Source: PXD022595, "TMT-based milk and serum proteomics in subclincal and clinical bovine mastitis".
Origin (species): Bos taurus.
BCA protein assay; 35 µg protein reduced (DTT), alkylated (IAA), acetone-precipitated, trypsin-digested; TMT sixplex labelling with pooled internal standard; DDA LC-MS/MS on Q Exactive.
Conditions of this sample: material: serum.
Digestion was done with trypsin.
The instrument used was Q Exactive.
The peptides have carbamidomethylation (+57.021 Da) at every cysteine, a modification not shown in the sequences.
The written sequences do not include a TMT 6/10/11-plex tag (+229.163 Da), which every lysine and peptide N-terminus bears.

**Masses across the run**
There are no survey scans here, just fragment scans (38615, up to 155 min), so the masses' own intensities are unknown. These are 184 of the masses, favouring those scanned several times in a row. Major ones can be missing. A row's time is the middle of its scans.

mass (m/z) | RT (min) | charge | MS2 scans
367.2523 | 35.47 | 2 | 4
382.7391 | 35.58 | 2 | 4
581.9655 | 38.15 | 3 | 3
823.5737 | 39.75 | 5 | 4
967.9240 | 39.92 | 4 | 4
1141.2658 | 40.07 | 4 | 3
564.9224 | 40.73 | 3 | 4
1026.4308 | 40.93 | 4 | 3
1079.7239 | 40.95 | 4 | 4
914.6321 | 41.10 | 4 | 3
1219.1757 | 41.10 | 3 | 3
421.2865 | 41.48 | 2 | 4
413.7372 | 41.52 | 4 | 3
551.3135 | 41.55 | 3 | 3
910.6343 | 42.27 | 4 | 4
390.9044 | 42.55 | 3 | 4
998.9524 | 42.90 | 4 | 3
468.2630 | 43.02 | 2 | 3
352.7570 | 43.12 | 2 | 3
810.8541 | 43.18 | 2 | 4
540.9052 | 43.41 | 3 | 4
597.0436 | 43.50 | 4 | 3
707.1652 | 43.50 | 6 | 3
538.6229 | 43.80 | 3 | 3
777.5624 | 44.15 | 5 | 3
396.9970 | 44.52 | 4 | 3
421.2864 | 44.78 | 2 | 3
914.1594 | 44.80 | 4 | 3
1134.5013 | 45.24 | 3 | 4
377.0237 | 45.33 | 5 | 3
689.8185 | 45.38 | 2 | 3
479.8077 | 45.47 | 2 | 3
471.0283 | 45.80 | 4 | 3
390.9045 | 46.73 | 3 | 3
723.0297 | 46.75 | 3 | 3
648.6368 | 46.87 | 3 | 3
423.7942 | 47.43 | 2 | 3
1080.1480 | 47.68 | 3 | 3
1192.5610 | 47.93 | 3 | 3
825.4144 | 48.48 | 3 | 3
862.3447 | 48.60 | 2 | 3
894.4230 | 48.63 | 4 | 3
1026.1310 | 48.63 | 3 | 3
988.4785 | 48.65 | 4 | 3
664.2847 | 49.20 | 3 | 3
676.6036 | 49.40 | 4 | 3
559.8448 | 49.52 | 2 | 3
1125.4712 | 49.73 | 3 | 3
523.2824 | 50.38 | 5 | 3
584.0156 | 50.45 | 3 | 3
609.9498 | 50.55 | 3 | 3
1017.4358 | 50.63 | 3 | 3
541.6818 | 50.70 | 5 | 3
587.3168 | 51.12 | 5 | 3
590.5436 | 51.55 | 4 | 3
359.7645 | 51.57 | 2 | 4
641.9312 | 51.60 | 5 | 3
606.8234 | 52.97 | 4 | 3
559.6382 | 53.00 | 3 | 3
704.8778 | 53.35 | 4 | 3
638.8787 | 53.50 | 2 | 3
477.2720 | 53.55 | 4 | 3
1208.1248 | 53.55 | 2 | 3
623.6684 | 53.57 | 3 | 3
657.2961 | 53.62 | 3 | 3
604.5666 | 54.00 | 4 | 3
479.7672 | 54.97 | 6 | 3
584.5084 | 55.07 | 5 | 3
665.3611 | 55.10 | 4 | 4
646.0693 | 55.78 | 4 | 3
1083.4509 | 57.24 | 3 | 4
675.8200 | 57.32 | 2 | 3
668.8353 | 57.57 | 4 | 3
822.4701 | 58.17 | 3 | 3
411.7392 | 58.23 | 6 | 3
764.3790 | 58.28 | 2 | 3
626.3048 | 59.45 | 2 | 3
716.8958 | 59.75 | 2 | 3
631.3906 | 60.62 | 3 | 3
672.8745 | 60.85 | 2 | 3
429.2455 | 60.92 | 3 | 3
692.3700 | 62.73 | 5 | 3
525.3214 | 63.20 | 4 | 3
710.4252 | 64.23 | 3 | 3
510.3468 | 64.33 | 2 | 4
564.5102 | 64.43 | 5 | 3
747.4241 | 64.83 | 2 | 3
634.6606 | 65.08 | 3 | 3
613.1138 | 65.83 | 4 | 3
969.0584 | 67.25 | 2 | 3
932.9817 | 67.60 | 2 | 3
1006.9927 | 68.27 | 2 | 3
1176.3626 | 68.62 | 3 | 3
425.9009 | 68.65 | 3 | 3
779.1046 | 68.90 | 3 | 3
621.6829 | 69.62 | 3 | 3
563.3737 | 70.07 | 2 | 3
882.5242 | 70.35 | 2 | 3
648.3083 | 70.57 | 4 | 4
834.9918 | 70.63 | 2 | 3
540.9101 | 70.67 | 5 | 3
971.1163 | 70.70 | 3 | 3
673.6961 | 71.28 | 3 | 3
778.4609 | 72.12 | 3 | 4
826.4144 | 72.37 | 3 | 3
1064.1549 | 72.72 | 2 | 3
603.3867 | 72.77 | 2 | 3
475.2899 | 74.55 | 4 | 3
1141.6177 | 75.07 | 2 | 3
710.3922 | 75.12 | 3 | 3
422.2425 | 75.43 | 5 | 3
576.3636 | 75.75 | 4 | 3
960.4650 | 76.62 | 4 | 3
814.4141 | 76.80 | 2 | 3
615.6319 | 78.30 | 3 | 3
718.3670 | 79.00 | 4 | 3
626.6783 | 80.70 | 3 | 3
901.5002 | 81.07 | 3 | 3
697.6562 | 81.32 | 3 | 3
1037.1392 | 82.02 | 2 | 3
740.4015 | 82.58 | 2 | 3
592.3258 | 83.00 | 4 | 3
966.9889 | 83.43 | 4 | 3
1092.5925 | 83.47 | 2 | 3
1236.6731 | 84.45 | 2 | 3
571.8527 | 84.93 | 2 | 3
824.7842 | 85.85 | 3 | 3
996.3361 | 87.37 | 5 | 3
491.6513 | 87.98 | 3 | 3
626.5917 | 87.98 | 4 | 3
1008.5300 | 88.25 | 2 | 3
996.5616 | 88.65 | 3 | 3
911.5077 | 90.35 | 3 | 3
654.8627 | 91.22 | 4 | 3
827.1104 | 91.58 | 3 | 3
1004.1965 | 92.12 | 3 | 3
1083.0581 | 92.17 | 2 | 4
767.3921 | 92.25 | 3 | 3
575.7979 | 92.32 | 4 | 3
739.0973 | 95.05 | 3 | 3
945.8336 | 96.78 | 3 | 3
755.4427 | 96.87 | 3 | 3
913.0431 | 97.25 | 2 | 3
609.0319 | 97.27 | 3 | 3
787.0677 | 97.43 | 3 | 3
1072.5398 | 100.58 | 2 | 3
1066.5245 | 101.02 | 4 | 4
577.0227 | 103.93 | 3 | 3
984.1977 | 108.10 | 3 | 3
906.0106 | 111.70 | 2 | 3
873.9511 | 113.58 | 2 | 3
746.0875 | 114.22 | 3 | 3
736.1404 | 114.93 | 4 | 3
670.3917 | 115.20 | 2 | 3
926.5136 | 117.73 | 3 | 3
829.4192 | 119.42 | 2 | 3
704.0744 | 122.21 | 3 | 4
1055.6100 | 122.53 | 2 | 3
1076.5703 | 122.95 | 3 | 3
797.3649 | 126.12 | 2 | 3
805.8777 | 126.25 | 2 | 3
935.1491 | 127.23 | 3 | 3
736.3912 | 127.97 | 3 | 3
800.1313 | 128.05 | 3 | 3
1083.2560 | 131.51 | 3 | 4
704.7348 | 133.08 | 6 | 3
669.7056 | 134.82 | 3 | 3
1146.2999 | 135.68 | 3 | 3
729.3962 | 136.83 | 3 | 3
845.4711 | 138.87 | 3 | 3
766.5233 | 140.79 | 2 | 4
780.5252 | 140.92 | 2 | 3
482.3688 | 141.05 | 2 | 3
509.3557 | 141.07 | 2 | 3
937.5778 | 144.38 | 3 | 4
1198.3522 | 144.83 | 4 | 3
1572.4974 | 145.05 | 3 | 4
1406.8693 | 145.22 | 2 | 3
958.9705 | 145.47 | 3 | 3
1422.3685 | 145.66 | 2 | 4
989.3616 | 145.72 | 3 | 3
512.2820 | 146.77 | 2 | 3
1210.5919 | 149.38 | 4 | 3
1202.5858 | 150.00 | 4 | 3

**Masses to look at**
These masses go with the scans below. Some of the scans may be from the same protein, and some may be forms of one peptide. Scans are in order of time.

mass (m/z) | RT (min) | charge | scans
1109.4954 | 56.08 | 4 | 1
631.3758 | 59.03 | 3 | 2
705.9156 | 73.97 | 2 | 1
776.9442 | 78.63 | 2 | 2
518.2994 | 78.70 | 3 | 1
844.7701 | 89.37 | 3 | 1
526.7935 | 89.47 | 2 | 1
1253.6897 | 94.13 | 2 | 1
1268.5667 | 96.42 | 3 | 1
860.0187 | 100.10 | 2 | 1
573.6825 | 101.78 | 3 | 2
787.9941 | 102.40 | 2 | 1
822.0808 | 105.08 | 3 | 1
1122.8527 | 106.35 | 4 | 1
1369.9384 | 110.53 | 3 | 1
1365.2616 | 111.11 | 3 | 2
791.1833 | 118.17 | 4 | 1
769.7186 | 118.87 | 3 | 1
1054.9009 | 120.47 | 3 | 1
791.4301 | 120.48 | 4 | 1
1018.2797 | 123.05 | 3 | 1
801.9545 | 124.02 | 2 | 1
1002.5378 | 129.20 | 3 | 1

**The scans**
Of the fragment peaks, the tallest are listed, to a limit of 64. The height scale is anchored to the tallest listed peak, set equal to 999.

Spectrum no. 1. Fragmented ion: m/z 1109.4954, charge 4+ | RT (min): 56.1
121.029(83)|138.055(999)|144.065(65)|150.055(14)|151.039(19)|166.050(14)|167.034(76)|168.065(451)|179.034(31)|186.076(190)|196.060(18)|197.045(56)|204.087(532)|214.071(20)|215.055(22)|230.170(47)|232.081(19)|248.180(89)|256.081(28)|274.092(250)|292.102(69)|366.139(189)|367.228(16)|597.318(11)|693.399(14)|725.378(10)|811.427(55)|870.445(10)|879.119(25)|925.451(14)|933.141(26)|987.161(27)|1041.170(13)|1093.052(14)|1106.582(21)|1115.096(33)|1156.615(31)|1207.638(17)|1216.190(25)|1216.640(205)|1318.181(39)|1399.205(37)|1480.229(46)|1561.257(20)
Matched peaks: none made
Shortlist: no reliable match

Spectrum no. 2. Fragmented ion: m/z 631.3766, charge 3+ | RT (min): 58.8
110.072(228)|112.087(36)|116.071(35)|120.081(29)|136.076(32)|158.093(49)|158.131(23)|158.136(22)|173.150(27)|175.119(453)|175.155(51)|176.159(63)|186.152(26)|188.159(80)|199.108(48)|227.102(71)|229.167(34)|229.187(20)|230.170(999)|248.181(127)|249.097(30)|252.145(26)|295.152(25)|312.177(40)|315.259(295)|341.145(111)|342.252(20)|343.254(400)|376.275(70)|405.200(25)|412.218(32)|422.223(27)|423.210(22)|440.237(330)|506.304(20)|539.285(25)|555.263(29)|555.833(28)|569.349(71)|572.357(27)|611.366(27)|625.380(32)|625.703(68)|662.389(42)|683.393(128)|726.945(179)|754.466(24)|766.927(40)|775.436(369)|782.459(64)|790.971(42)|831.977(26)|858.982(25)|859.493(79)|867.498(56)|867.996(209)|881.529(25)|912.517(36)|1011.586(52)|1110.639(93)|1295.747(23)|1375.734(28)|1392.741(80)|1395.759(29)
Matched peaks: 175.119 y1 +R; 312.177 y2 +H; 440.237 y3 +Q; 555.263 y4 +D; 912.517 y5 +K; 1011.586 y6 +V; 506.304 y6++; 555.833 y7++ +V; 662.389 y9++ +NV; 775.436 y11++ +PE; 343.254 b1 +L; 569.349 b3 +PE; 683.393 b4 +N; 782.459 b5 +V; 881.529 b6 +V; 726.945 b9++ +VKD; 790.971 b10++ +Q; 859.493 b11++ +H; 158.093 y1-NH3; 295.152 y2-NH3; 422.223 y3-H2O; 423.210 y3-NH3; 766.927 y11-NH3++; 315.259 a1; 754.466 a5; 625.703 parent-NH3+++; 199.108 internal PE-CO; 227.102 internal PE; 341.145 internal PEN; 539.285 internal PENVV; 572.357 internal VKD; 110.072 Imm-H; 112.087 Imm-R-NH3; 230.170 cleaved tag
Shortlist: {"LPENVVVKDQHR": "near certain"}
Protein: Serpin A3-1 (SERPINA3-1, Q9TTE1) (or a close relative)

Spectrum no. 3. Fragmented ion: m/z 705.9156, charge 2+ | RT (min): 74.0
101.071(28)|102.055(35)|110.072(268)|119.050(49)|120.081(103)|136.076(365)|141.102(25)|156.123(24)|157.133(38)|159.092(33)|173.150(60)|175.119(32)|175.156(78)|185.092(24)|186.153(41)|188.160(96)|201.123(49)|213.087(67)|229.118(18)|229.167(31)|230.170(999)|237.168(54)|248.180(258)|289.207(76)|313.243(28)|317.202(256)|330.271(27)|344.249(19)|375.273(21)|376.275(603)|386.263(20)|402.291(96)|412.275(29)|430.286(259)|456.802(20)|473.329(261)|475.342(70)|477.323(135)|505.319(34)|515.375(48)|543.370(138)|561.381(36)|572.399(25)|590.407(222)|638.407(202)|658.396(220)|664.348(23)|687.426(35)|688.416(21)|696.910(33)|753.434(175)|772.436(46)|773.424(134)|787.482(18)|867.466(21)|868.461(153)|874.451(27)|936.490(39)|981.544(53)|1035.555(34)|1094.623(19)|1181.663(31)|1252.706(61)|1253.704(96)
Matched peaks: 376.275 y1 +K; 475.342 y2 +V; 638.407 y3 +Y; 753.434 y4 +D; 868.461 y5 +N[Deamidated]; 981.544 y6 +I; 1094.623 y7 +L; 317.202 b1 +S; 430.286 b2 +L; 543.370 b3 +I; 658.396 b4 +N[Deamidated]; 773.424 b5 +D; 936.490 b6 +Y; 1035.555 b7 +V; 412.275 b2-H2O; 289.207 a1; 402.291 a2; 515.375 a3; 696.910 parent-H2O++; 201.123 internal IN[Deamidated]-CO; 229.118 internal IN[Deamidated]; 136.076 Imm-Y; 230.170 cleaved tag
Shortlist: {"SLIN[Deamidated]DYVK": "near certain"}
Protein: Serpin A3-1 (SERPINA3-1, Q9TTE1) (or a close relative)

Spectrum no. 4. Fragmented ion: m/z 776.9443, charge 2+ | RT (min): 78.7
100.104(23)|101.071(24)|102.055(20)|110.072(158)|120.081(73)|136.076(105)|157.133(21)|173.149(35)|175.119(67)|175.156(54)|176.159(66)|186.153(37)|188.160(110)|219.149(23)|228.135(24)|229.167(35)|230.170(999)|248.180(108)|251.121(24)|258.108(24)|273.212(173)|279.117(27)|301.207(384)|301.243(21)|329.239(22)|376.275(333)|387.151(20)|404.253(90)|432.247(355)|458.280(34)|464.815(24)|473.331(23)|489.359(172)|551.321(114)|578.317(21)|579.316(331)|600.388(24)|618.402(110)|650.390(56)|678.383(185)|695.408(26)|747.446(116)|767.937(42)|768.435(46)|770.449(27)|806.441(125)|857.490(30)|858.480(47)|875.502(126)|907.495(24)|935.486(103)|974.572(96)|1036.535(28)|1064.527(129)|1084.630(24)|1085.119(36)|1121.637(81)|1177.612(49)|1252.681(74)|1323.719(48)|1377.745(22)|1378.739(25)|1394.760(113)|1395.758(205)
Matched peaks: 376.275 y1 +K; 489.359 y2 +L; 618.402 y3 +E; 747.446 y4 +E; 875.502 y5 +Q; 974.572 y6 +V; 1121.637 y7 +F; 1252.681 y8 +M; 301.207 b1 +A; 432.247 b2 +M; 579.316 b3 +F; 678.383 b4 +V; 806.441 b5 +Q; 935.486 b6 +E; 1064.527 b7 +E; 1177.612 b8 +L; 600.388 y3-H2O; 857.490 y5-H2O; 858.480 y5-NH3; 273.212 a1; 404.253 a2; 551.321 a3; 650.390 a4; 907.495 a6; 1036.535 a7; 767.937 parent-H2O++; 768.435 parent-NH3++; 228.135 internal VQ; 251.121 internal MF-CO; 258.108 internal QE; 279.117 internal MF; 387.151 internal QEE; 101.071 Imm-Q; 102.055 Imm-E; 120.081 Imm-F; 230.170 cleaved tag
Shortlist: {"AMFVQEELK": "near certain"}
Protein: Serpin A3-1 (SERPINA3-1, Q9TTE1) (or a close relative)

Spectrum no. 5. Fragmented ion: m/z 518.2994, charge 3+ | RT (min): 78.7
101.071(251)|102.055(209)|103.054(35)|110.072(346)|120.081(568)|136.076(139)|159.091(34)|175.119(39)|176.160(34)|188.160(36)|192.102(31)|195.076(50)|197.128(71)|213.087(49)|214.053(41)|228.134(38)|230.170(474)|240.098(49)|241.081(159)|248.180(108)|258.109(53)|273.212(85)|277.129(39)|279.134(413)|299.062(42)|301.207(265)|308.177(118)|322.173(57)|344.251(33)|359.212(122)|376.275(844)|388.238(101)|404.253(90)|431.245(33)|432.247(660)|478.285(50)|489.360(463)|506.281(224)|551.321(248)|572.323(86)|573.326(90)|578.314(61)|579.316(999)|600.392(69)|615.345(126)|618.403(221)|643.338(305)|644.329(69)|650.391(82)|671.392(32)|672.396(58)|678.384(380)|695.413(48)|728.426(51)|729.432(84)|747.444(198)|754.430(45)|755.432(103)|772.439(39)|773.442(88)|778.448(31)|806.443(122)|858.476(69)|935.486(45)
The same neutral mass as scan 4, in a different charge state and at about the same time. Shared peaks include that scan's b3, b4, b5, b6, y1, y2, y3 and y4.
Matched peaks: 376.275 y1 +K; 489.360 y2 +L; 618.403 y3 +E; 747.444 y4 +E; 301.207 b1 +A; 432.247 b2 +M; 579.316 b3 +F; 678.384 b4 +V; 806.443 b5 +Q; 935.486 b6 +E; 600.392 y3-H2O; 729.432 y4-H2O; 858.476 y5-NH3; 273.212 a1; 404.253 a2; 551.321 a3; 650.391 a4; 778.448 a5; 228.134 internal VQ; 240.098 internal QE-H2O; 258.109 internal QE; 101.071 Imm-Q; 102.055 Imm-E; 120.081 Imm-F; 230.170 cleaved tag
Shortlist: {"AMFVQEELK": "near certain"}
Protein: Serpin A3-1 (SERPINA3-1, Q9TTE1) (or a close relative)

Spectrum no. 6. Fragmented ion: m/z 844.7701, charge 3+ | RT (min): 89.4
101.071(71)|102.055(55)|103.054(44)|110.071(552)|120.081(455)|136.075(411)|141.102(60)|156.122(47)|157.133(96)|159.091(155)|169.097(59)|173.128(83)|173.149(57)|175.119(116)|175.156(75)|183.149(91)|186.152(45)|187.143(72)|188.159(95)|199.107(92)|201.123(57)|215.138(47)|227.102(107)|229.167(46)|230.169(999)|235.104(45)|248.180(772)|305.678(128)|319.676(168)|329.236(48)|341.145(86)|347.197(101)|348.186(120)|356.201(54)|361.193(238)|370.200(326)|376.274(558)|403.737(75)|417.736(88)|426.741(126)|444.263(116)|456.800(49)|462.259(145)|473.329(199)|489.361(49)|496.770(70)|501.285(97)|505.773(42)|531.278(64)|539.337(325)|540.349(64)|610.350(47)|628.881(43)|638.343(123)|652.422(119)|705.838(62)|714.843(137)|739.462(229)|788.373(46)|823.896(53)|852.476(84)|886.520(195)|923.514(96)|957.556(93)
Matched peaks: 376.274 y1 +K; 539.337 y2 +Y; 652.422 y3 +L; 886.520 y5 +FS; 957.556 y6 +A; 329.236 b1 +V; 444.263 b2 +D; 501.285 b3 +G; 638.343 b4 +H; 319.676 b4++; 370.200 b5++ +T; 852.476 b6 +L; 426.741 b6++; 923.514 b7 +A; 462.259 b7++; 505.773 b8++ +S; 714.843 b12++; 788.373 b13++ +F; 823.896 b14++ +A; 361.193 b5-H2O++; 417.736 b6-H2O++; 496.770 b8-H2O++; 705.838 b12-H2O++; 610.350 a4; 173.128 internal SL-CO; 187.143 internal TL-CO; 201.123 internal SL; 215.138 internal TL; 110.071 Imm-H; 120.081 Imm-F; 136.075 Imm-Y; 230.169 cleaved tag
Shortlist: {"VDGHTLASSN[Deamidated]TDFAFSLYK": "very likely"}
Protein: Serpin A3-1 (SERPINA3-1, Q9TTE1) (or a close relative)

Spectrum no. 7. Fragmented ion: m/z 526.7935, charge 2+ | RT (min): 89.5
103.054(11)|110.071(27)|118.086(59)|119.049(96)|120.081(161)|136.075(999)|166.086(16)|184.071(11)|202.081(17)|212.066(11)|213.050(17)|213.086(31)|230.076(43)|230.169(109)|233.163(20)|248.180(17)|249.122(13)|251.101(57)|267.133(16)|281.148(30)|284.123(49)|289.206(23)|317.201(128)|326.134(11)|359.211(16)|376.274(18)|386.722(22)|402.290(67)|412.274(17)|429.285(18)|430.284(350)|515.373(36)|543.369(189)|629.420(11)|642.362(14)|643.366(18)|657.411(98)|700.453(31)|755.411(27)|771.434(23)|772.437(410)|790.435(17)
Relative to scan 3, the neutral mass is about 358.24 Da lighter. Shared peaks include that scan's b1, b2 and b3.
Matched peaks: 118.086 y1 +V; 281.148 y2 +Y; 317.201 b1 +S; 430.284 b2 +L; 543.369 b3 +I; 657.411 b4 +N; 772.437 b5 +D; 412.274 b2-H2O; 755.411 b5-NH3; 289.206 a1; 402.290 a2; 515.373 a3; 629.420 a4; 202.081 internal ND-CO; 230.076 internal ND; 136.075 Imm-Y; 230.169 cleaved tag
Shortlist: {"SLINDYV": "near certain"}
Protein: Serpin A3-1 (SERPINA3-1, Q9TTE1) (or a close relative)

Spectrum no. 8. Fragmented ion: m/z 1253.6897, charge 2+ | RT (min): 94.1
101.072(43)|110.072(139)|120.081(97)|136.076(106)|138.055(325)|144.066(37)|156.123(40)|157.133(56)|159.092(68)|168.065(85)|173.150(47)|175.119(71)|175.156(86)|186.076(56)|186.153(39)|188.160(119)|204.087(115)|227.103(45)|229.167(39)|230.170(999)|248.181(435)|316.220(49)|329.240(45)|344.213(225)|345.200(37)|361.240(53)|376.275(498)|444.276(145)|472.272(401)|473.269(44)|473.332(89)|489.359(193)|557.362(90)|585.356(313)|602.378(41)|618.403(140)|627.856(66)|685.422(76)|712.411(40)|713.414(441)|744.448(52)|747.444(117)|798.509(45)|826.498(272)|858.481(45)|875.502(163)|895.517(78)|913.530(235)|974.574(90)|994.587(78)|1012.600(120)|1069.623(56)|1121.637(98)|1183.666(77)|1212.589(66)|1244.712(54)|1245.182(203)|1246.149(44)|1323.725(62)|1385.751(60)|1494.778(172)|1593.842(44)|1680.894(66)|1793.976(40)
Relative to scan 5, the neutral mass is about 953.49 Da heavier. Recurring here: that scan's y1, y2, y3 and y4. Moved by the same mass: scan 5's b2 to 1385.751 (b11 here).
Matched peaks: 376.275 y1 +K; 489.359 y2 +L; 618.403 y3 +E; 747.444 y4 +E; 875.502 y5 +Q; 974.574 y6 +V; 1121.637 y7 +F; 1323.725 y9 +AM; 1494.778 y11 +GN; 1593.842 y12 +V; 1680.894 y13 +S; 1793.976 y14 +L; 344.213 b1 +N; 472.272 b2 +Q; 585.356 b3 +L; 713.414 b4 +Q; 826.498 b5 +L; 913.530 b6 +S; 1012.600 b7 +V; 1069.623 b8 +G; 1183.666 b9 +N; 1385.751 b11 +AM; 858.481 y5-NH3; 895.517 b6-H2O; 994.587 b7-H2O; 316.220 a1; 444.276 a2; 557.362 a3; 685.422 a4; 798.509 a5; 1245.182 parent-NH3++; 101.072 Imm-Q; 120.081 Imm-F; 230.170 cleaved tag
Shortlist: {"NQLQLSVGNAMFVQEELK": "near certain"}
Protein: Serpin A3-1 (SERPINA3-1, Q9TTE1) (or a close relative)

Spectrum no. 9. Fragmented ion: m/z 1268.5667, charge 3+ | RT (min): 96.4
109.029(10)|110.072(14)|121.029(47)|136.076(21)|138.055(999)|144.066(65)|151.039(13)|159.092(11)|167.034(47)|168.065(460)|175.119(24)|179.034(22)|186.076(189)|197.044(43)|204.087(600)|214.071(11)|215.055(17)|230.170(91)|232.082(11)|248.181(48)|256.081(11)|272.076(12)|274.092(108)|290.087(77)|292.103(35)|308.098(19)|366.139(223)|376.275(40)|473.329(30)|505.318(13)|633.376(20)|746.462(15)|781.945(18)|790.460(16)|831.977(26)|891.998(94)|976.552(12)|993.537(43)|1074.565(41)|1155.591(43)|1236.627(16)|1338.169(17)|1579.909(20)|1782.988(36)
Matched peaks: 376.275 y1 +K; 505.318 y2 +E; 633.376 y3 +Q; 746.462 y4 +I; 976.552 y6 +TE; 138.055 ox HexNAc fragment; 144.066 ox HexNAc fragment; 168.065 ox HexNAc-2H2O; 186.076 ox HexNAc-H2O; 204.087 ox HexNAc; 366.139 ox HexHexNAc; 790.460 Y0++; 891.998 Y1++; 993.537 Y2++; 1074.565 Y3++; 1155.591 Y4++; 1579.909 Y0; 1782.988 Y1; 230.170 cleaved tag
Shortlist: {"FNLTEIQEK carrying about 2223 Da of N-glycan of unsettled composition, taking the precursor as the M+1 isotope peak": "very likely"}
Protein: Serpin A3-1 (SERPINA3-1, Q9TTE1) (or a close relative)

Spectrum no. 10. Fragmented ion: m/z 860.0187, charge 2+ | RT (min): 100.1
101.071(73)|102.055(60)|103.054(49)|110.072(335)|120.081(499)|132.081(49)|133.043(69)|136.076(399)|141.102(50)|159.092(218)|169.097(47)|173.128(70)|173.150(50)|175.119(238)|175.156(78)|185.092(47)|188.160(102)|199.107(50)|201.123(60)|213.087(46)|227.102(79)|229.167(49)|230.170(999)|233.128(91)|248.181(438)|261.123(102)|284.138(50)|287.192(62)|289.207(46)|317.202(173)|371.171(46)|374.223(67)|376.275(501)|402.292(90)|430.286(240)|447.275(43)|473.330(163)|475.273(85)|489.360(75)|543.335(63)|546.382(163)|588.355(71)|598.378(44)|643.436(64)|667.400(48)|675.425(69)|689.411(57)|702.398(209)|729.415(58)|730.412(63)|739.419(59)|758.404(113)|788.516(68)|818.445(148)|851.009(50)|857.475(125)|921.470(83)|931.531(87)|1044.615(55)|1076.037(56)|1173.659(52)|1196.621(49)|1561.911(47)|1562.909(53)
Matched peaks: 376.275 y1 +K; 489.360 y2 +L; 546.382 y3 +G; 675.425 y4 +E; 788.516 y5 +L; 287.192 b1 +G; 374.223 b2 +S; 475.273 b3 +T; 588.355 b4 +L; 689.411 b5 +T; 818.445 b6 +E; 931.531 b7 +I; 1044.615 b8 +L; 1173.659 b9 +E; 447.275 a3; 851.009 parent-H2O++; 102.055 Imm-E; 230.170 cleaved tag
Shortlist: {"GSTLTEILEGLK": "near certain"}
Protein: Serpin A3-1 (SERPINA3-1, Q9TTE1) (or a close relative)
Probably co-isolated: SIPACVPWSPYLFQPNDK (3+, m/z 859.79): 430.286 b2; 598.378 b4; 702.398 y4; 758.404 b5; 857.475 b6

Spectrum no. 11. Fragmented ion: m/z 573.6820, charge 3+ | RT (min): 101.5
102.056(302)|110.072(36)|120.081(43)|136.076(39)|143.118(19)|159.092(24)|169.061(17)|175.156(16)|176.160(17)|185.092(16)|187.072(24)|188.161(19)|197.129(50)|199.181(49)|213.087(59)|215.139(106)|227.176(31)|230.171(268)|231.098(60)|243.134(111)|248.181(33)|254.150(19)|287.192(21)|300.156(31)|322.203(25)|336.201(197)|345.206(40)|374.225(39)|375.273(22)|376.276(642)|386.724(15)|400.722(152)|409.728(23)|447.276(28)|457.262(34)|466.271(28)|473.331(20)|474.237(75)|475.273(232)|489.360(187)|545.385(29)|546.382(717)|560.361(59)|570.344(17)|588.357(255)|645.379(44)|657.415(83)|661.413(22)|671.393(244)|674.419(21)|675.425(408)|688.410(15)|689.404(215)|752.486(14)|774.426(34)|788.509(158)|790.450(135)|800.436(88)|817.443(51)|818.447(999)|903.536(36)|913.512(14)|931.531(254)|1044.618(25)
The same neutral mass as scan 10, at another charge. Recurring here: that scan's b6, b7, b8, y1, y2, y3, y4 and y5.
Matched peaks: 376.276 y1 +K; 489.360 y2 +L; 546.382 y3 +G; 675.425 y4 +E; 788.509 y5 +L; 287.192 b1 +G; 374.225 b2 +S; 475.273 b3 +T; 588.357 b4 +L; 689.404 b5 +T; 818.447 b6 +E; 931.531 b7 +I; 1044.618 b8 +L; 657.415 y4-H2O; 457.262 b3-H2O; 570.344 b4-H2O; 671.393 b5-H2O; 800.436 b6-H2O; 913.512 b7-H2O; 447.276 a3; 560.361 a4; 661.413 a5; 790.450 a6; 903.536 a7; 169.061 internal EG-H2O; 187.072 internal EG; 197.129 internal TL-H2O; 199.181 internal IL-CO; 213.087 internal TE-H2O; 215.139 internal TL; 227.176 internal IL; 231.098 internal TE; 243.134 internal EI; 300.156 internal LEG; 102.056 Imm-E; 230.171 cleaved tag
Shortlist: {"GSTLTEILEGLK": "near certain"}
Protein: Serpin A3-1 (SERPINA3-1, Q9TTE1) (or a close relative)

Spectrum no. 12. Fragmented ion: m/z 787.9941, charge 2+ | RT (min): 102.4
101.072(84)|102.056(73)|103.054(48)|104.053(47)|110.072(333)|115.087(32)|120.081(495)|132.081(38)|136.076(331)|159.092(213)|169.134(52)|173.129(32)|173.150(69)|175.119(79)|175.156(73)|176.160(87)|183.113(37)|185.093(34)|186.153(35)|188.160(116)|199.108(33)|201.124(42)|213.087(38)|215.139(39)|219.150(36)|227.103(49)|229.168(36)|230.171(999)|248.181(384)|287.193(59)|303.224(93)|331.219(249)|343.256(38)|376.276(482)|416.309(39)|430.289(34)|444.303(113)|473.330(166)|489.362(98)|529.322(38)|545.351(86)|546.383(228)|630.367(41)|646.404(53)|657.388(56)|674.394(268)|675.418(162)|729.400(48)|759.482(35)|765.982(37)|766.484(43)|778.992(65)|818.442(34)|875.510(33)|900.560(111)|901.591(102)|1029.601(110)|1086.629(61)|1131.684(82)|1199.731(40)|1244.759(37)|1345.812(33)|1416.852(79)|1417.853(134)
Relative to scan 10, this peptide measures about 144.05 Da lighter. The peaks in common include scan 10's y1, y2, y3 and y4. Shifted by that mass: scan 10's b3 to 331.219 (b1 here), b4 to 444.303 (b2 here), b5 to 545.351 (b3 here), b6 to 674.394 (b4 here), b8 to 900.560 (b6 here).
Matched peaks: 376.276 y1 +K; 489.362 y2 +L; 546.383 y3 +G; 675.418 y4 +E; 901.591 y6 +IL; 1131.684 y8 +TE; 1244.759 y9 +L; 331.219 b1 +T; 444.303 b2 +L; 545.351 b3 +T; 674.394 b4 +E; 900.560 b6 +IL; 1029.601 b7 +E; 1086.629 b8 +G; 303.224 a1; 416.309 a2; 778.992 parent-H2O++; 102.056 Imm-E; 230.171 cleaved tag
Shortlist: {"TLTEILEGLK": "near certain"}
Protein: Serpin A3-1 (SERPINA3-1, Q9TTE1) (or a close relative)

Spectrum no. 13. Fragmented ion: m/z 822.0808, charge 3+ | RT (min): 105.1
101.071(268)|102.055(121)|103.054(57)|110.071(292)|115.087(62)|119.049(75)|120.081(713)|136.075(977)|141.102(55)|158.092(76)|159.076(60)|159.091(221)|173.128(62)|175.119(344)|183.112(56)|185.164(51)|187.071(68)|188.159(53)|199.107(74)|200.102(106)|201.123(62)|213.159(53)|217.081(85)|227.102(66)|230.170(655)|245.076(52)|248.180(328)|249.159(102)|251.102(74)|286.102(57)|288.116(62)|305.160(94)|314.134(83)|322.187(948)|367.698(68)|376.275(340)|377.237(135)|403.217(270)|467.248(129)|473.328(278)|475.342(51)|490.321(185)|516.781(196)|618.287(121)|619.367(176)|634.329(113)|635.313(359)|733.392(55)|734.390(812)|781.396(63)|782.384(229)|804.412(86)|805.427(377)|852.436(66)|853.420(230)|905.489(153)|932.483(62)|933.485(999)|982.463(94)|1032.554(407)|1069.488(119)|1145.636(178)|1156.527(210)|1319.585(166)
Matched peaks: 175.119 y1 +R; 322.187 y2 +F; 635.313 y5 +PTN[Deamidated]; 782.384 y6 +F; 853.420 y7 +A; 982.463 y8 +E; 1069.488 y9 +S; 1156.527 y10 +S; 1319.585 y11 +Y; 377.237 b1 +F; 490.321 b2 +I; 619.367 b3 +E; 734.390 b4 +D; 805.427 b5 +A; 933.485 b6 +Q; 1032.554 b7 +V; 1145.636 b8 +L; 158.092 y1-NH3; 305.160 y2-NH3; 618.287 y5-NH3; 905.489 a6; 159.076 internal DA-CO; 185.164 internal VL-CO; 187.071 internal DA; 199.107 internal PT; 200.102 internal AQ; 213.159 internal VL; 217.081 internal SE; 245.076 internal ED; 251.102 internal YS; 288.116 internal SEA; 314.134 internal PTN[Deamidated]; 101.071 Imm-Q; 102.055 Imm-E; 120.081 Imm-F; 136.075 Imm-Y; 230.170 cleaved tag
Shortlist: {"FIEDAQVLYSSEAFPTN[Deamidated]FR": "near certain"}
Protein: Serpin A3-1 (SERPINA3-1, Q9TTE1) (or a close relative)

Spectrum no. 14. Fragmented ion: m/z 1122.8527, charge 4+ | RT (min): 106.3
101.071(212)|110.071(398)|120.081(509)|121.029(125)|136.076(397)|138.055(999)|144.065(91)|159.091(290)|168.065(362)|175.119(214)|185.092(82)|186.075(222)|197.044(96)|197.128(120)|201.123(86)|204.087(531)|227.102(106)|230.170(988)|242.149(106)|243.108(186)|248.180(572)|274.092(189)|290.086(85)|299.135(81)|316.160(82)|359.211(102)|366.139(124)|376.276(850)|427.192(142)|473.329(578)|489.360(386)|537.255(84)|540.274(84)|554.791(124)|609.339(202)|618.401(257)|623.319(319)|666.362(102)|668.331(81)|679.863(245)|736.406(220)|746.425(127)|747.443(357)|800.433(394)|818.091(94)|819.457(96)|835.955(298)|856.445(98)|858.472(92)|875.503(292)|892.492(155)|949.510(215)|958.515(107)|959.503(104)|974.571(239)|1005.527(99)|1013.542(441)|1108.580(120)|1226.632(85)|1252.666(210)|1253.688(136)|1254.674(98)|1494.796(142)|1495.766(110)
Matched peaks: 376.276 y1 +K; 489.360 y2 +L; 618.401 y3 +E; 747.443 y4 +E; 875.503 y5 +Q; 974.571 y6 +V; 1252.666 y8 +MF; 1494.796 y11 +GNA; 359.211 b1 +E; 1108.580 b7; 554.791 b7++; 623.319 b8++ +H; 679.863 b9++ +L; 736.406 b10++ +L; 800.433 b11++ +Q; 835.955 b12++ +A; 892.492 b13++ +L; 949.510 b14++ +N; 1013.542 b15++ +Q; 1226.632 b19++; 818.091 b19+++; 858.472 y5-NH3; 185.092 internal PS; 201.123 internal LS; 242.149 internal LQ; 243.108 internal NQ; 299.135 internal PSN; 427.192 internal NQPS; 540.274 internal PSNQL; 101.071 Imm-Q; 110.071 Imm-H; 120.081 Imm-F; 230.170 cleaved tag
Shortlist: {"EIHHSFQHLLQALNQPSNQLQLSVGNAMFVQEELK as its M+2 isotope": "very likely", "EIHHSFQHLLQALNQPSNQLQLSVGN[Deamidated]AMFVQEELK as its M+1 isotope": "long shot"}
The 1 Da shift has two readings: isotope or deamidation.
Protein: Serpin A3-1 (SERPINA3-1, Q9TTE1) (or a close relative)

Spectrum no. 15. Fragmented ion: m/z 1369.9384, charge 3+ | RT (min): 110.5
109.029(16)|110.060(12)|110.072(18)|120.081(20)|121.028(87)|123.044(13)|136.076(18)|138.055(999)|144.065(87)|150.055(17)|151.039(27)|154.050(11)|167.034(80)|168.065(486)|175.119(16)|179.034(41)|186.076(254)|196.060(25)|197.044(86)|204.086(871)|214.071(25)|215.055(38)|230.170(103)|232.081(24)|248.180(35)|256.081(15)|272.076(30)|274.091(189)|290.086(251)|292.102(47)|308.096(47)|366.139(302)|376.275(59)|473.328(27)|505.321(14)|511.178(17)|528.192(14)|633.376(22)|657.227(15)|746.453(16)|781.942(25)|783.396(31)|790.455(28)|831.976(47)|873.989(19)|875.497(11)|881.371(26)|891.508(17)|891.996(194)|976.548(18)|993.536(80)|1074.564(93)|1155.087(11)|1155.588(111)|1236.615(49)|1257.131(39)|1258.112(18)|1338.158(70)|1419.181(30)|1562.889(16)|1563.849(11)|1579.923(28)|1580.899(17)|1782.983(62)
Matched peaks: 376.275 y1 +K; 505.321 y2 +E; 633.376 y3 +Q; 746.453 y4 +I; 875.497 y5 +E; 976.548 y6 +T; 138.055 ox HexNAc fragment; 144.065 ox HexNAc fragment; 168.065 ox HexNAc-2H2O; 186.076 ox HexNAc-H2O; 204.086 ox HexNAc; 274.091 ox NeuAc-H2O; 290.086 ox NeuGc-H2O; 292.102 ox NeuAc; 308.096 ox NeuGc; 366.139 ox HexHexNAc; 528.192 ox Hex2HexNAc; 657.227 ox HexHexNAcNeuAc; 790.455 Y0++; 891.996 Y1++; 993.536 Y2++; 1074.564 Y3++; 1155.588 Y4++; 1236.615 Y5++; 1579.923 Y0; 1782.983 Y1; 120.081 Imm-F; 230.170 cleaved tag
Shortlist: {"FNLTEIQEK, glycosylated (about 2528 Da of glycan, composition uncertain)": "very likely"}
Protein: Serpin A3-1 (SERPINA3-1, Q9TTE1) (or a close relative)

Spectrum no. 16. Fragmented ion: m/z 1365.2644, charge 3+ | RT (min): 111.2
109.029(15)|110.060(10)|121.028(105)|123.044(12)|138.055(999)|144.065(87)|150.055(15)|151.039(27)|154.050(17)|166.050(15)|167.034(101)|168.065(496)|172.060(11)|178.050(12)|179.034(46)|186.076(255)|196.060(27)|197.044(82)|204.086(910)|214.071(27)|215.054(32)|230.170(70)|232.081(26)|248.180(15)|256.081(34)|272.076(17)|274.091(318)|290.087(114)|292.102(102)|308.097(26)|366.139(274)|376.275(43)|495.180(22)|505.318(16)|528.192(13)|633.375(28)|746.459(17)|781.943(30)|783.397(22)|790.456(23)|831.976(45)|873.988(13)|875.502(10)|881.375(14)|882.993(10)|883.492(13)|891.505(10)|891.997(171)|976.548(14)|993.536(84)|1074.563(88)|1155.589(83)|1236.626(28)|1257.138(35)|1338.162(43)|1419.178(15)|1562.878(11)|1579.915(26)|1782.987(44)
Matched peaks: 376.275 y1 +K; 505.318 y2 +E; 633.375 y3 +Q; 746.459 y4 +I; 875.502 y5 +E; 976.548 y6 +T; 138.055 ox HexNAc fragment; 144.065 ox HexNAc fragment; 168.065 ox HexNAc-2H2O; 186.076 ox HexNAc-H2O; 204.086 ox HexNAc; 274.091 ox NeuAc-H2O; 290.087 ox NeuGc-H2O; 292.102 ox NeuAc; 308.097 ox NeuGc; 366.139 ox HexHexNAc; 528.192 ox Hex2HexNAc; 790.456 Y0++; 891.997 Y1++; 993.536 Y2++; 1074.563 Y3++; 1155.589 Y4++; 1579.915 Y0; 1782.987 Y1; 230.170 cleaved tag
Shortlist: {"FN[Glycan:HexNAc4Hex5NeuAc2NeuGc1]LTEIQEK as its M+2 isotope": "very likely"}
Protein: Serpin A3-1 (SERPINA3-1, Q9TTE1) (or a close relative)

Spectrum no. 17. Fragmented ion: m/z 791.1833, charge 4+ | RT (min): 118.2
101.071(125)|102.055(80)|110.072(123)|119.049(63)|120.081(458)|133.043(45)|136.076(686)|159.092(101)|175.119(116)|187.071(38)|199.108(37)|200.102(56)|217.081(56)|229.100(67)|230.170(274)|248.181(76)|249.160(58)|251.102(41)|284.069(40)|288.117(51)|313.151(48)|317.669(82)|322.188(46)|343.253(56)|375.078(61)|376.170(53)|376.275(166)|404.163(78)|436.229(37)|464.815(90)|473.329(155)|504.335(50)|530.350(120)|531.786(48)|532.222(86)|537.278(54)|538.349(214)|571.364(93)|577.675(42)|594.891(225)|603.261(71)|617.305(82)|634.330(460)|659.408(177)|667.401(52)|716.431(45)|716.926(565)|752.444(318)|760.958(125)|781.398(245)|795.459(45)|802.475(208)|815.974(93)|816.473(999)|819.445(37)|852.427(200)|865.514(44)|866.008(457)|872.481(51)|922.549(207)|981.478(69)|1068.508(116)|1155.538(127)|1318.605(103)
Matched peaks: 175.119 y1 +R; 322.188 y2 +F; 436.229 y3 +N; 537.278 y4 +T; 634.330 y5 +P; 317.669 y5++; 781.398 y6 +F; 852.427 y7 +A; 981.478 y8 +E; 1068.508 y9 +S; 1155.538 y10 +S; 1318.605 y11 +Y; 343.253 b1 +L; 571.364 b3 +LD; 464.815 b4++ +K; 538.349 b5++ +F; 594.891 b6++ +I; 659.408 b7++ +E; 716.926 b8++ +D; 752.444 b9++ +A; 816.473 b10++ +Q; 866.008 b11++ +V; 922.549 b12++ +L; 617.305 y5-NH3; 187.071 internal DA; 199.108 internal PT; 200.102 internal AQ; 217.081 internal SE; 251.102 internal YS; 288.117 internal SEA; 313.151 internal PTN; 101.071 Imm-Q; 102.055 Imm-E; 120.081 Imm-F; 136.076 Imm-Y; 230.170 cleaved tag
Shortlist: {"LLDKFIEDAQVLYSSEAFPTNFR": "very likely"}
Protein: Serpin A3-1 (SERPINA3-1, Q9TTE1) (or a close relative)

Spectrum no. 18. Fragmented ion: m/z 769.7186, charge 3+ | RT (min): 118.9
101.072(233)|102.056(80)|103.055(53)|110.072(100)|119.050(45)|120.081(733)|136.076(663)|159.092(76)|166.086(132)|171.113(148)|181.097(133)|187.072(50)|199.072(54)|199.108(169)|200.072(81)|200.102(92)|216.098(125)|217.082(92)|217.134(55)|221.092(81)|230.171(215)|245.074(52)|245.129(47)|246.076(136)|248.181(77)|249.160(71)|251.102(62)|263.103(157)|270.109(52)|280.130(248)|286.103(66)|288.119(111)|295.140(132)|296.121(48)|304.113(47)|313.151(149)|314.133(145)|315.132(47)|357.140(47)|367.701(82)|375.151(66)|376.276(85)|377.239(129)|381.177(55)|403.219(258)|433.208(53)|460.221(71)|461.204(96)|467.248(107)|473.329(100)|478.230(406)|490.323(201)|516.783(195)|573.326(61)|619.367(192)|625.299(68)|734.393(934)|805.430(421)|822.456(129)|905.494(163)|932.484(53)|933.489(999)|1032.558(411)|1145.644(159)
Compared with scan 13, this peptide measures about 157.09 Da lighter. The peaks in common include that scan's b1, b2, b3, b4, b5, b6, b7 and b8. Moved by the same mass: that scan's y5 to 478.230 (y4 here), y6 to 625.299 (y5 here).
Matched peaks: 166.086 y1 +F; 280.130 y2 +N; 381.177 y3 +T; 478.230 y4 +P; 625.299 y5 +F; 377.239 b1 +F; 490.323 b2 +I; 619.367 b3 +E; 734.393 b4 +D; 805.430 b5 +A; 933.489 b6 +Q; 1032.558 b7 +V; 1145.644 b8 +L; 263.103 y2-NH3; 460.221 y4-H2O; 461.204 y4-NH3; 905.494 a6; 171.113 internal PT-CO; 181.097 internal PT-H2O; 187.072 internal DA; 199.072 internal SE-H2O; 199.108 internal PT; 200.102 internal AQ; 216.098 internal TN; 217.082 internal SE; 217.134 internal FP-CO; 245.129 internal FP; 251.102 internal YS; 270.109 internal SEA-H2O; 286.103 internal SSE-H2O; 288.119 internal SEA; 295.140 internal PTN-H2O; 304.113 internal SSE; 313.151 internal PTN; 315.132 internal DAQ; 375.151 internal SSEA; 101.072 Imm-Q; 102.056 Imm-E; 120.081 Imm-F; 136.076 Imm-Y; 230.171 cleaved tag
Shortlist: {"FIEDAQVLYSSEAFPTNF": "near certain"}
Protein: Serpin A3-1 (SERPINA3-1, Q9TTE1) (or a close relative)

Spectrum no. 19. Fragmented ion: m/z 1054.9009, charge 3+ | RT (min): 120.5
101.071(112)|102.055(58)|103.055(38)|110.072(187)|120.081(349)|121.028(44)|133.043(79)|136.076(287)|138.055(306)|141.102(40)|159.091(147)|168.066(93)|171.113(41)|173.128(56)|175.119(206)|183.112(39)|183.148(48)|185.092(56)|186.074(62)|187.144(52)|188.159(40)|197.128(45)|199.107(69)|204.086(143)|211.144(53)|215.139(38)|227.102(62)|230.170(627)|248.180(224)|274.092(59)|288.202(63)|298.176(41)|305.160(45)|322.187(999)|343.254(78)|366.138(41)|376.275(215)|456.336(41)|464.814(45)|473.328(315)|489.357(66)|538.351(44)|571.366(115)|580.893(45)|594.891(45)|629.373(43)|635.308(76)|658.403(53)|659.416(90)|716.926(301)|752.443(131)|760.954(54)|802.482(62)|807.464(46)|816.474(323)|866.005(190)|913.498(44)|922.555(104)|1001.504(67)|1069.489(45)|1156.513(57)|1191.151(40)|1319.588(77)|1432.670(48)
Against scan 17, the neutral mass is about 0.98 Da heavier. Recurring here: scan 17's b7++, b8++, b9++, b10++, b11++, b12++, y1 and y2. Moved by the same mass: that scan's y5 to 635.308, y9 to 1069.489, y10 to 1156.513, y11 to 1319.588.
Matched peaks: 175.119 y1 +R; 322.187 y2 +F; 635.308 y5 +PTN[Deamidated]; 1069.489 y9; 1156.513 y10 +S; 1319.588 y11 +Y; 1432.670 y12 +L; 343.254 b1 +L; 456.336 b2 +L; 571.366 b3 +D; 464.814 b4++ +K; 538.351 b5++ +F; 594.891 b6++ +I; 659.416 b7++ +E; 716.926 b8++ +D; 752.443 b9++ +A; 816.474 b10++ +Q; 866.005 b11++ +V; 922.555 b12++ +L; 1191.151 b17++; 305.160 y2-NH3; 807.464 b10-H2O++; 171.113 internal PT-CO; 199.107 internal PT; 101.071 Imm-Q; 102.055 Imm-E; 120.081 Imm-F; 136.076 Imm-Y; 230.170 cleaved tag
Shortlist: {"LLDKFIEDAQVLYSSEAFPTN[Deamidated]FR": "near certain"}
Protein: Serpin A3-1 (SERPINA3-1, Q9TTE1) (or a close relative)

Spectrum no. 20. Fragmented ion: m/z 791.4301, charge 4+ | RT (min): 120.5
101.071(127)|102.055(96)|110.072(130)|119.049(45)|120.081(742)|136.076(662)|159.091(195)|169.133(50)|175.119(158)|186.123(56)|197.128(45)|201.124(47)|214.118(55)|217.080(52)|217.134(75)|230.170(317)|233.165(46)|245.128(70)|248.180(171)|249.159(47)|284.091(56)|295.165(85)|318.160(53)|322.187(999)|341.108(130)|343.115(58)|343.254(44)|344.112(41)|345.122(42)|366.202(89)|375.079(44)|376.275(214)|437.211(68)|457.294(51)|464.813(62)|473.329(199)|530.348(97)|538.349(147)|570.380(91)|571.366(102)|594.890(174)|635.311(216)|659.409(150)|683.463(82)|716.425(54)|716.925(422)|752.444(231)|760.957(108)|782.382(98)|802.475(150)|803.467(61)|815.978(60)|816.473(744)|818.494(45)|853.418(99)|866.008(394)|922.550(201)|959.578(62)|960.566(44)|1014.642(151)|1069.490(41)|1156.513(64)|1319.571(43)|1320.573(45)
The same neutral mass as scan 19, at another charge and at about the same time. Recurring here: scan 19's b9++, b10++, b11++, b12++, y1, y2, y5 and y9.
Matched peaks: 175.119 y1 +R; 322.187 y2 +F; 437.211 y3 +N[Deamidated]; 635.311 y5 +PT; 318.160 y5++; 782.382 y6 +F; 853.418 y7 +A; 1069.490 y9 +SE; 343.254 b1 +L; 571.366 b3 +LD; 464.813 b4++ +K; 538.349 b5++ +F; 594.890 b6++ +I; 659.409 b7++ +E; 716.925 b8++ +D; 752.444 b9++ +A; 816.473 b10++ +Q; 866.008 b11++ +V; 922.550 b12++ +L; 217.080 internal SE; 217.134 internal FP-CO; 245.128 internal FP; 101.071 Imm-Q; 102.055 Imm-E; 120.081 Imm-F; 136.076 Imm-Y; 230.170 cleaved tag
Shortlist: {"LLDKFIEDAQVLYSSEAFPTN[Deamidated]FR": "near certain"}
Protein: Serpin A3-1 (SERPINA3-1, Q9TTE1) (or a close relative)

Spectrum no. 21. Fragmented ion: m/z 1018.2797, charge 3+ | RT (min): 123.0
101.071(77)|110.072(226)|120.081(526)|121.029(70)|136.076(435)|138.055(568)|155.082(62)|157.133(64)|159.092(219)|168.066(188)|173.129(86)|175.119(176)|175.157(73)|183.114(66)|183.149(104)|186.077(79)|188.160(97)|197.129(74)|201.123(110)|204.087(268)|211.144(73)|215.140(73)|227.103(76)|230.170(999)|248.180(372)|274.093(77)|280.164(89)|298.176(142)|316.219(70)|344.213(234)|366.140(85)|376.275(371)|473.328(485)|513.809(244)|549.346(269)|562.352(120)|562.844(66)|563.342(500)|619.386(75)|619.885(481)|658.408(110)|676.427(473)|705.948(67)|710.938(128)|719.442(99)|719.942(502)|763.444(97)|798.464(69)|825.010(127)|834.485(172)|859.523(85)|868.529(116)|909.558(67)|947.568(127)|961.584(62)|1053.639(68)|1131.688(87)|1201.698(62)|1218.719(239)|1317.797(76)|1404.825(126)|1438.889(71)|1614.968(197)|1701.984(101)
Matched peaks: 175.119 y1 +R; 763.444 y7; 834.485 y8 +A; 947.568 y9 +L; 1131.688 y11 +IA; 1218.719 y12 +S; 1317.797 y13 +V; 1404.825 y14 +S; 1614.968 y16 +PL; 1701.984 y17 +S; 344.213 b1 +N; 513.809 b5++; 563.342 b6++ +V; 619.885 b7++ +I; 676.427 b8++ +L; 1438.889 b9 +S; 719.942 b9++; 825.010 b11++ +PL; 868.529 b12++ +S; 961.584 b14++ +VS; 1053.639 b16++ +IA; 1201.698 y12-NH3; 710.938 b9-H2O++; 859.523 b12-H2O++; 316.219 a1; 173.129 internal LS-CO; 183.114 internal LS-H2O; 183.149 internal PL-CO; 201.123 internal LS; 211.144 internal PL; 280.164 internal LSP-H2O; 298.176 internal LSP; 120.081 Imm-F; 230.170 cleaved tag
Shortlist: {"NPNKNVILSPLSVSIALAFLSLGAR": "near certain"}
Protein: Serpin A3-1 (SERPINA3-1, Q9TTE1) (or a close relative)

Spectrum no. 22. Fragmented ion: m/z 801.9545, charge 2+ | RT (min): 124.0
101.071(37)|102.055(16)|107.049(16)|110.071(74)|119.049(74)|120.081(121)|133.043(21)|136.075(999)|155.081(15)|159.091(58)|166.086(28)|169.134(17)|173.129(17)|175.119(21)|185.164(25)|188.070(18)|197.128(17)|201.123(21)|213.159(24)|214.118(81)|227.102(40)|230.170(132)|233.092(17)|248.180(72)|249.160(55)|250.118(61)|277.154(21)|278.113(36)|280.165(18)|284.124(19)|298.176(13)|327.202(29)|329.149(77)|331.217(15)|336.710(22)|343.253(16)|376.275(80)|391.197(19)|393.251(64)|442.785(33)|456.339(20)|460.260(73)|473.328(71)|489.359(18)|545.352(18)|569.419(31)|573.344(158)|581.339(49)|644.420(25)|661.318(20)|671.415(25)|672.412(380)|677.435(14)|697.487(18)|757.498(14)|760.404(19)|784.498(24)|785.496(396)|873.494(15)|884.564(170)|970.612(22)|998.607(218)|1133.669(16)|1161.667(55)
Matched peaks: 166.086 y1 +F; 329.149 y2 +Y; 331.217 b1 +T; 460.260 b2 +E; 573.344 b3 +L; 672.412 b4 +V; 785.496 b5 +L; 884.564 b6 +V; 998.607 b7 +N; 1161.667 b8 +Y; 545.352 a3; 644.420 a4; 757.498 a5; 970.612 a7; 1133.669 a8; 185.164 internal LV-CO; 213.159 internal LV; 214.118 internal VN; 249.160 internal YI-CO; 250.118 internal NY-CO; 277.154 internal YI; 278.113 internal NY; 327.202 internal LVN; 391.197 internal NYI; 102.055 Imm-E; 120.081 Imm-F; 136.075 Imm-Y; 230.170 cleaved tag
Shortlist: {"TELVLVNYIYF": "near certain"}
Protein: Serpin A3-1 (SERPINA3-1, Q9TTE1) (or a close relative)

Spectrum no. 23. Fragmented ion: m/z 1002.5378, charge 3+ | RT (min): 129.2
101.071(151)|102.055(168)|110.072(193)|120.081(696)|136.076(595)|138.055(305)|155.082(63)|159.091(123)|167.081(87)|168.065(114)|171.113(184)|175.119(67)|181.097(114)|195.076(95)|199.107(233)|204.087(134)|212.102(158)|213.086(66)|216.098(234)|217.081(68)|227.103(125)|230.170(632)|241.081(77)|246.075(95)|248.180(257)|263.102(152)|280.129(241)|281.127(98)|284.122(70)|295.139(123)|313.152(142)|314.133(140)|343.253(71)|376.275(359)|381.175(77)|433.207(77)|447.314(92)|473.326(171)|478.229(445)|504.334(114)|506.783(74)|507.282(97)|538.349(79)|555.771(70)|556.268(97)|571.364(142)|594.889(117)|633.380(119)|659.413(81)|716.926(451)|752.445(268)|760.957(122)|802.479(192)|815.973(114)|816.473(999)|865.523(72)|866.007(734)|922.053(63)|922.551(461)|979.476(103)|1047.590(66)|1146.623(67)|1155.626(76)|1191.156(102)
Compared with scan 17, the neutral mass is about 156.11 Da lighter. The peaks in common include scan 17's b5++, b6++, b7++, b8++, b9++, b10++, b11++ and b12++. Shifted by that mass: that scan's y4 to 381.175 (y3 here), y5 to 478.229 (y4 here).
Matched peaks: 280.129 y2 +NF; 381.175 y3 +T; 478.229 y4 +P; 343.253 b1 +L; 571.364 b3 +LD; 538.349 b5++ +KF; 594.889 b6++ +I; 659.413 b7++ +E; 716.926 b8++ +D; 752.445 b9++ +A; 816.473 b10++ +Q; 866.007 b11++ +V; 922.551 b12++ +L; 1047.590 b14++ +YS; 1155.626 b16++ +SE; 1191.156 b17++ +A; 263.102 y2-NH3; 1146.623 b16-H2O++; 171.113 internal PT-CO; 181.097 internal PT-H2O; 199.107 internal PT; 216.098 internal TN; 217.081 internal SE; 295.139 internal PTN-H2O; 313.152 internal PTN; 101.071 Imm-Q; 102.055 Imm-E; 120.081 Imm-F; 136.076 Imm-Y; 230.170 cleaved tag
Shortlist: {"LLDKFIEDAQVLYSSEAFPTNF": "near certain"}
Protein: Serpin A3-1 (SERPINA3-1, Q9TTE1) (or a close relative)

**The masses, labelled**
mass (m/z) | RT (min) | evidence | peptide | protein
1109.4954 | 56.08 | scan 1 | unlabelled | -
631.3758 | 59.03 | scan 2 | LPENVVVKDQHR | SERPINA3-1 (or a close relative)
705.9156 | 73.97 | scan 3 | SLIN[Deamidated]DYVK | SERPINA3-1 (or a close relative)
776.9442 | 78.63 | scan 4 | AMFVQEELK | SERPINA3-1 (or a close relative)
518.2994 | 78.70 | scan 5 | AMFVQEELK | SERPINA3-1 (or a close relative)
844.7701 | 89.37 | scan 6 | VDGHTLASSN[Deamidated]TDFAFSLYK | SERPINA3-1 (or a close relative)
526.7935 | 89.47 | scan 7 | SLINDYV | SERPINA3-1 (or a close relative)
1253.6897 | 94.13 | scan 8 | NQLQLSVGNAMFVQEELK | SERPINA3-1 (or a close relative)
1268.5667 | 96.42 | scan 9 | FNLTEIQEK with an N-glycan of about 2223 Da, composition not settled, taking the precursor as the M+1 isotope peak | SERPINA3-1 (or a close relative)
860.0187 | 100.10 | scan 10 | GSTLTEILEGLK | SERPINA3-1 (or a close relative)
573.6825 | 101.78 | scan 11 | GSTLTEILEGLK | SERPINA3-1 (or a close relative)
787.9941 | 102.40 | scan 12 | TLTEILEGLK | SERPINA3-1 (or a close relative)
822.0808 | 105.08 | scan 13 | FIEDAQVLYSSEAFPTN[Deamidated]FR | SERPINA3-1 (or a close relative)
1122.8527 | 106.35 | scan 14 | EIHHSFQHLLQALNQPSNQLQLSVGNAMFVQEELK as its M+2 isotope | SERPINA3-1 (or a close relative)
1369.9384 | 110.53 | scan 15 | FNLTEIQEK, glycosylated (about 2528 Da of glycan, composition uncertain) | SERPINA3-1 (or a close relative)
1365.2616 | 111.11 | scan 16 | FN[Glycan:HexNAc4Hex5NeuAc2NeuGc1]LTEIQEK as its M+2 isotope | SERPINA3-1 (or a close relative)
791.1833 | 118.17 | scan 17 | LLDKFIEDAQVLYSSEAFPTNFR | SERPINA3-1 (or a close relative)
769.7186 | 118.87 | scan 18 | FIEDAQVLYSSEAFPTNF | SERPINA3-1 (or a close relative)
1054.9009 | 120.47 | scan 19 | LLDKFIEDAQVLYSSEAFPTN[Deamidated]FR | SERPINA3-1 (or a close relative)
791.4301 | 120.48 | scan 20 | LLDKFIEDAQVLYSSEAFPTN[Deamidated]FR | SERPINA3-1 (or a close relative)
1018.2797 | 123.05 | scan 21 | NPNKNVILSPLSVSIALAFLSLGAR | SERPINA3-1 (or a close relative)
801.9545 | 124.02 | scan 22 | TELVLVNYIYF | SERPINA3-1 (or a close relative)
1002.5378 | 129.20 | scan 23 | LLDKFIEDAQVLYSSEAFPTNF | SERPINA3-1 (or a close relative)

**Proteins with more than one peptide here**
- Scans 2, 3, 4, 5, 6, 7, 8, 9, 10, 11, 12, 13, 14, 15, 16, 17, 18, 19, 20, 21, 22 and 23: 16 peptides of Serpin A3-1 (SERPINA3-1, Q9TTE1). These scans cover residues 25-36, 38-56, 62-165, 172-179 and 197-207 of its 411 residues. Each could also come from a close relative.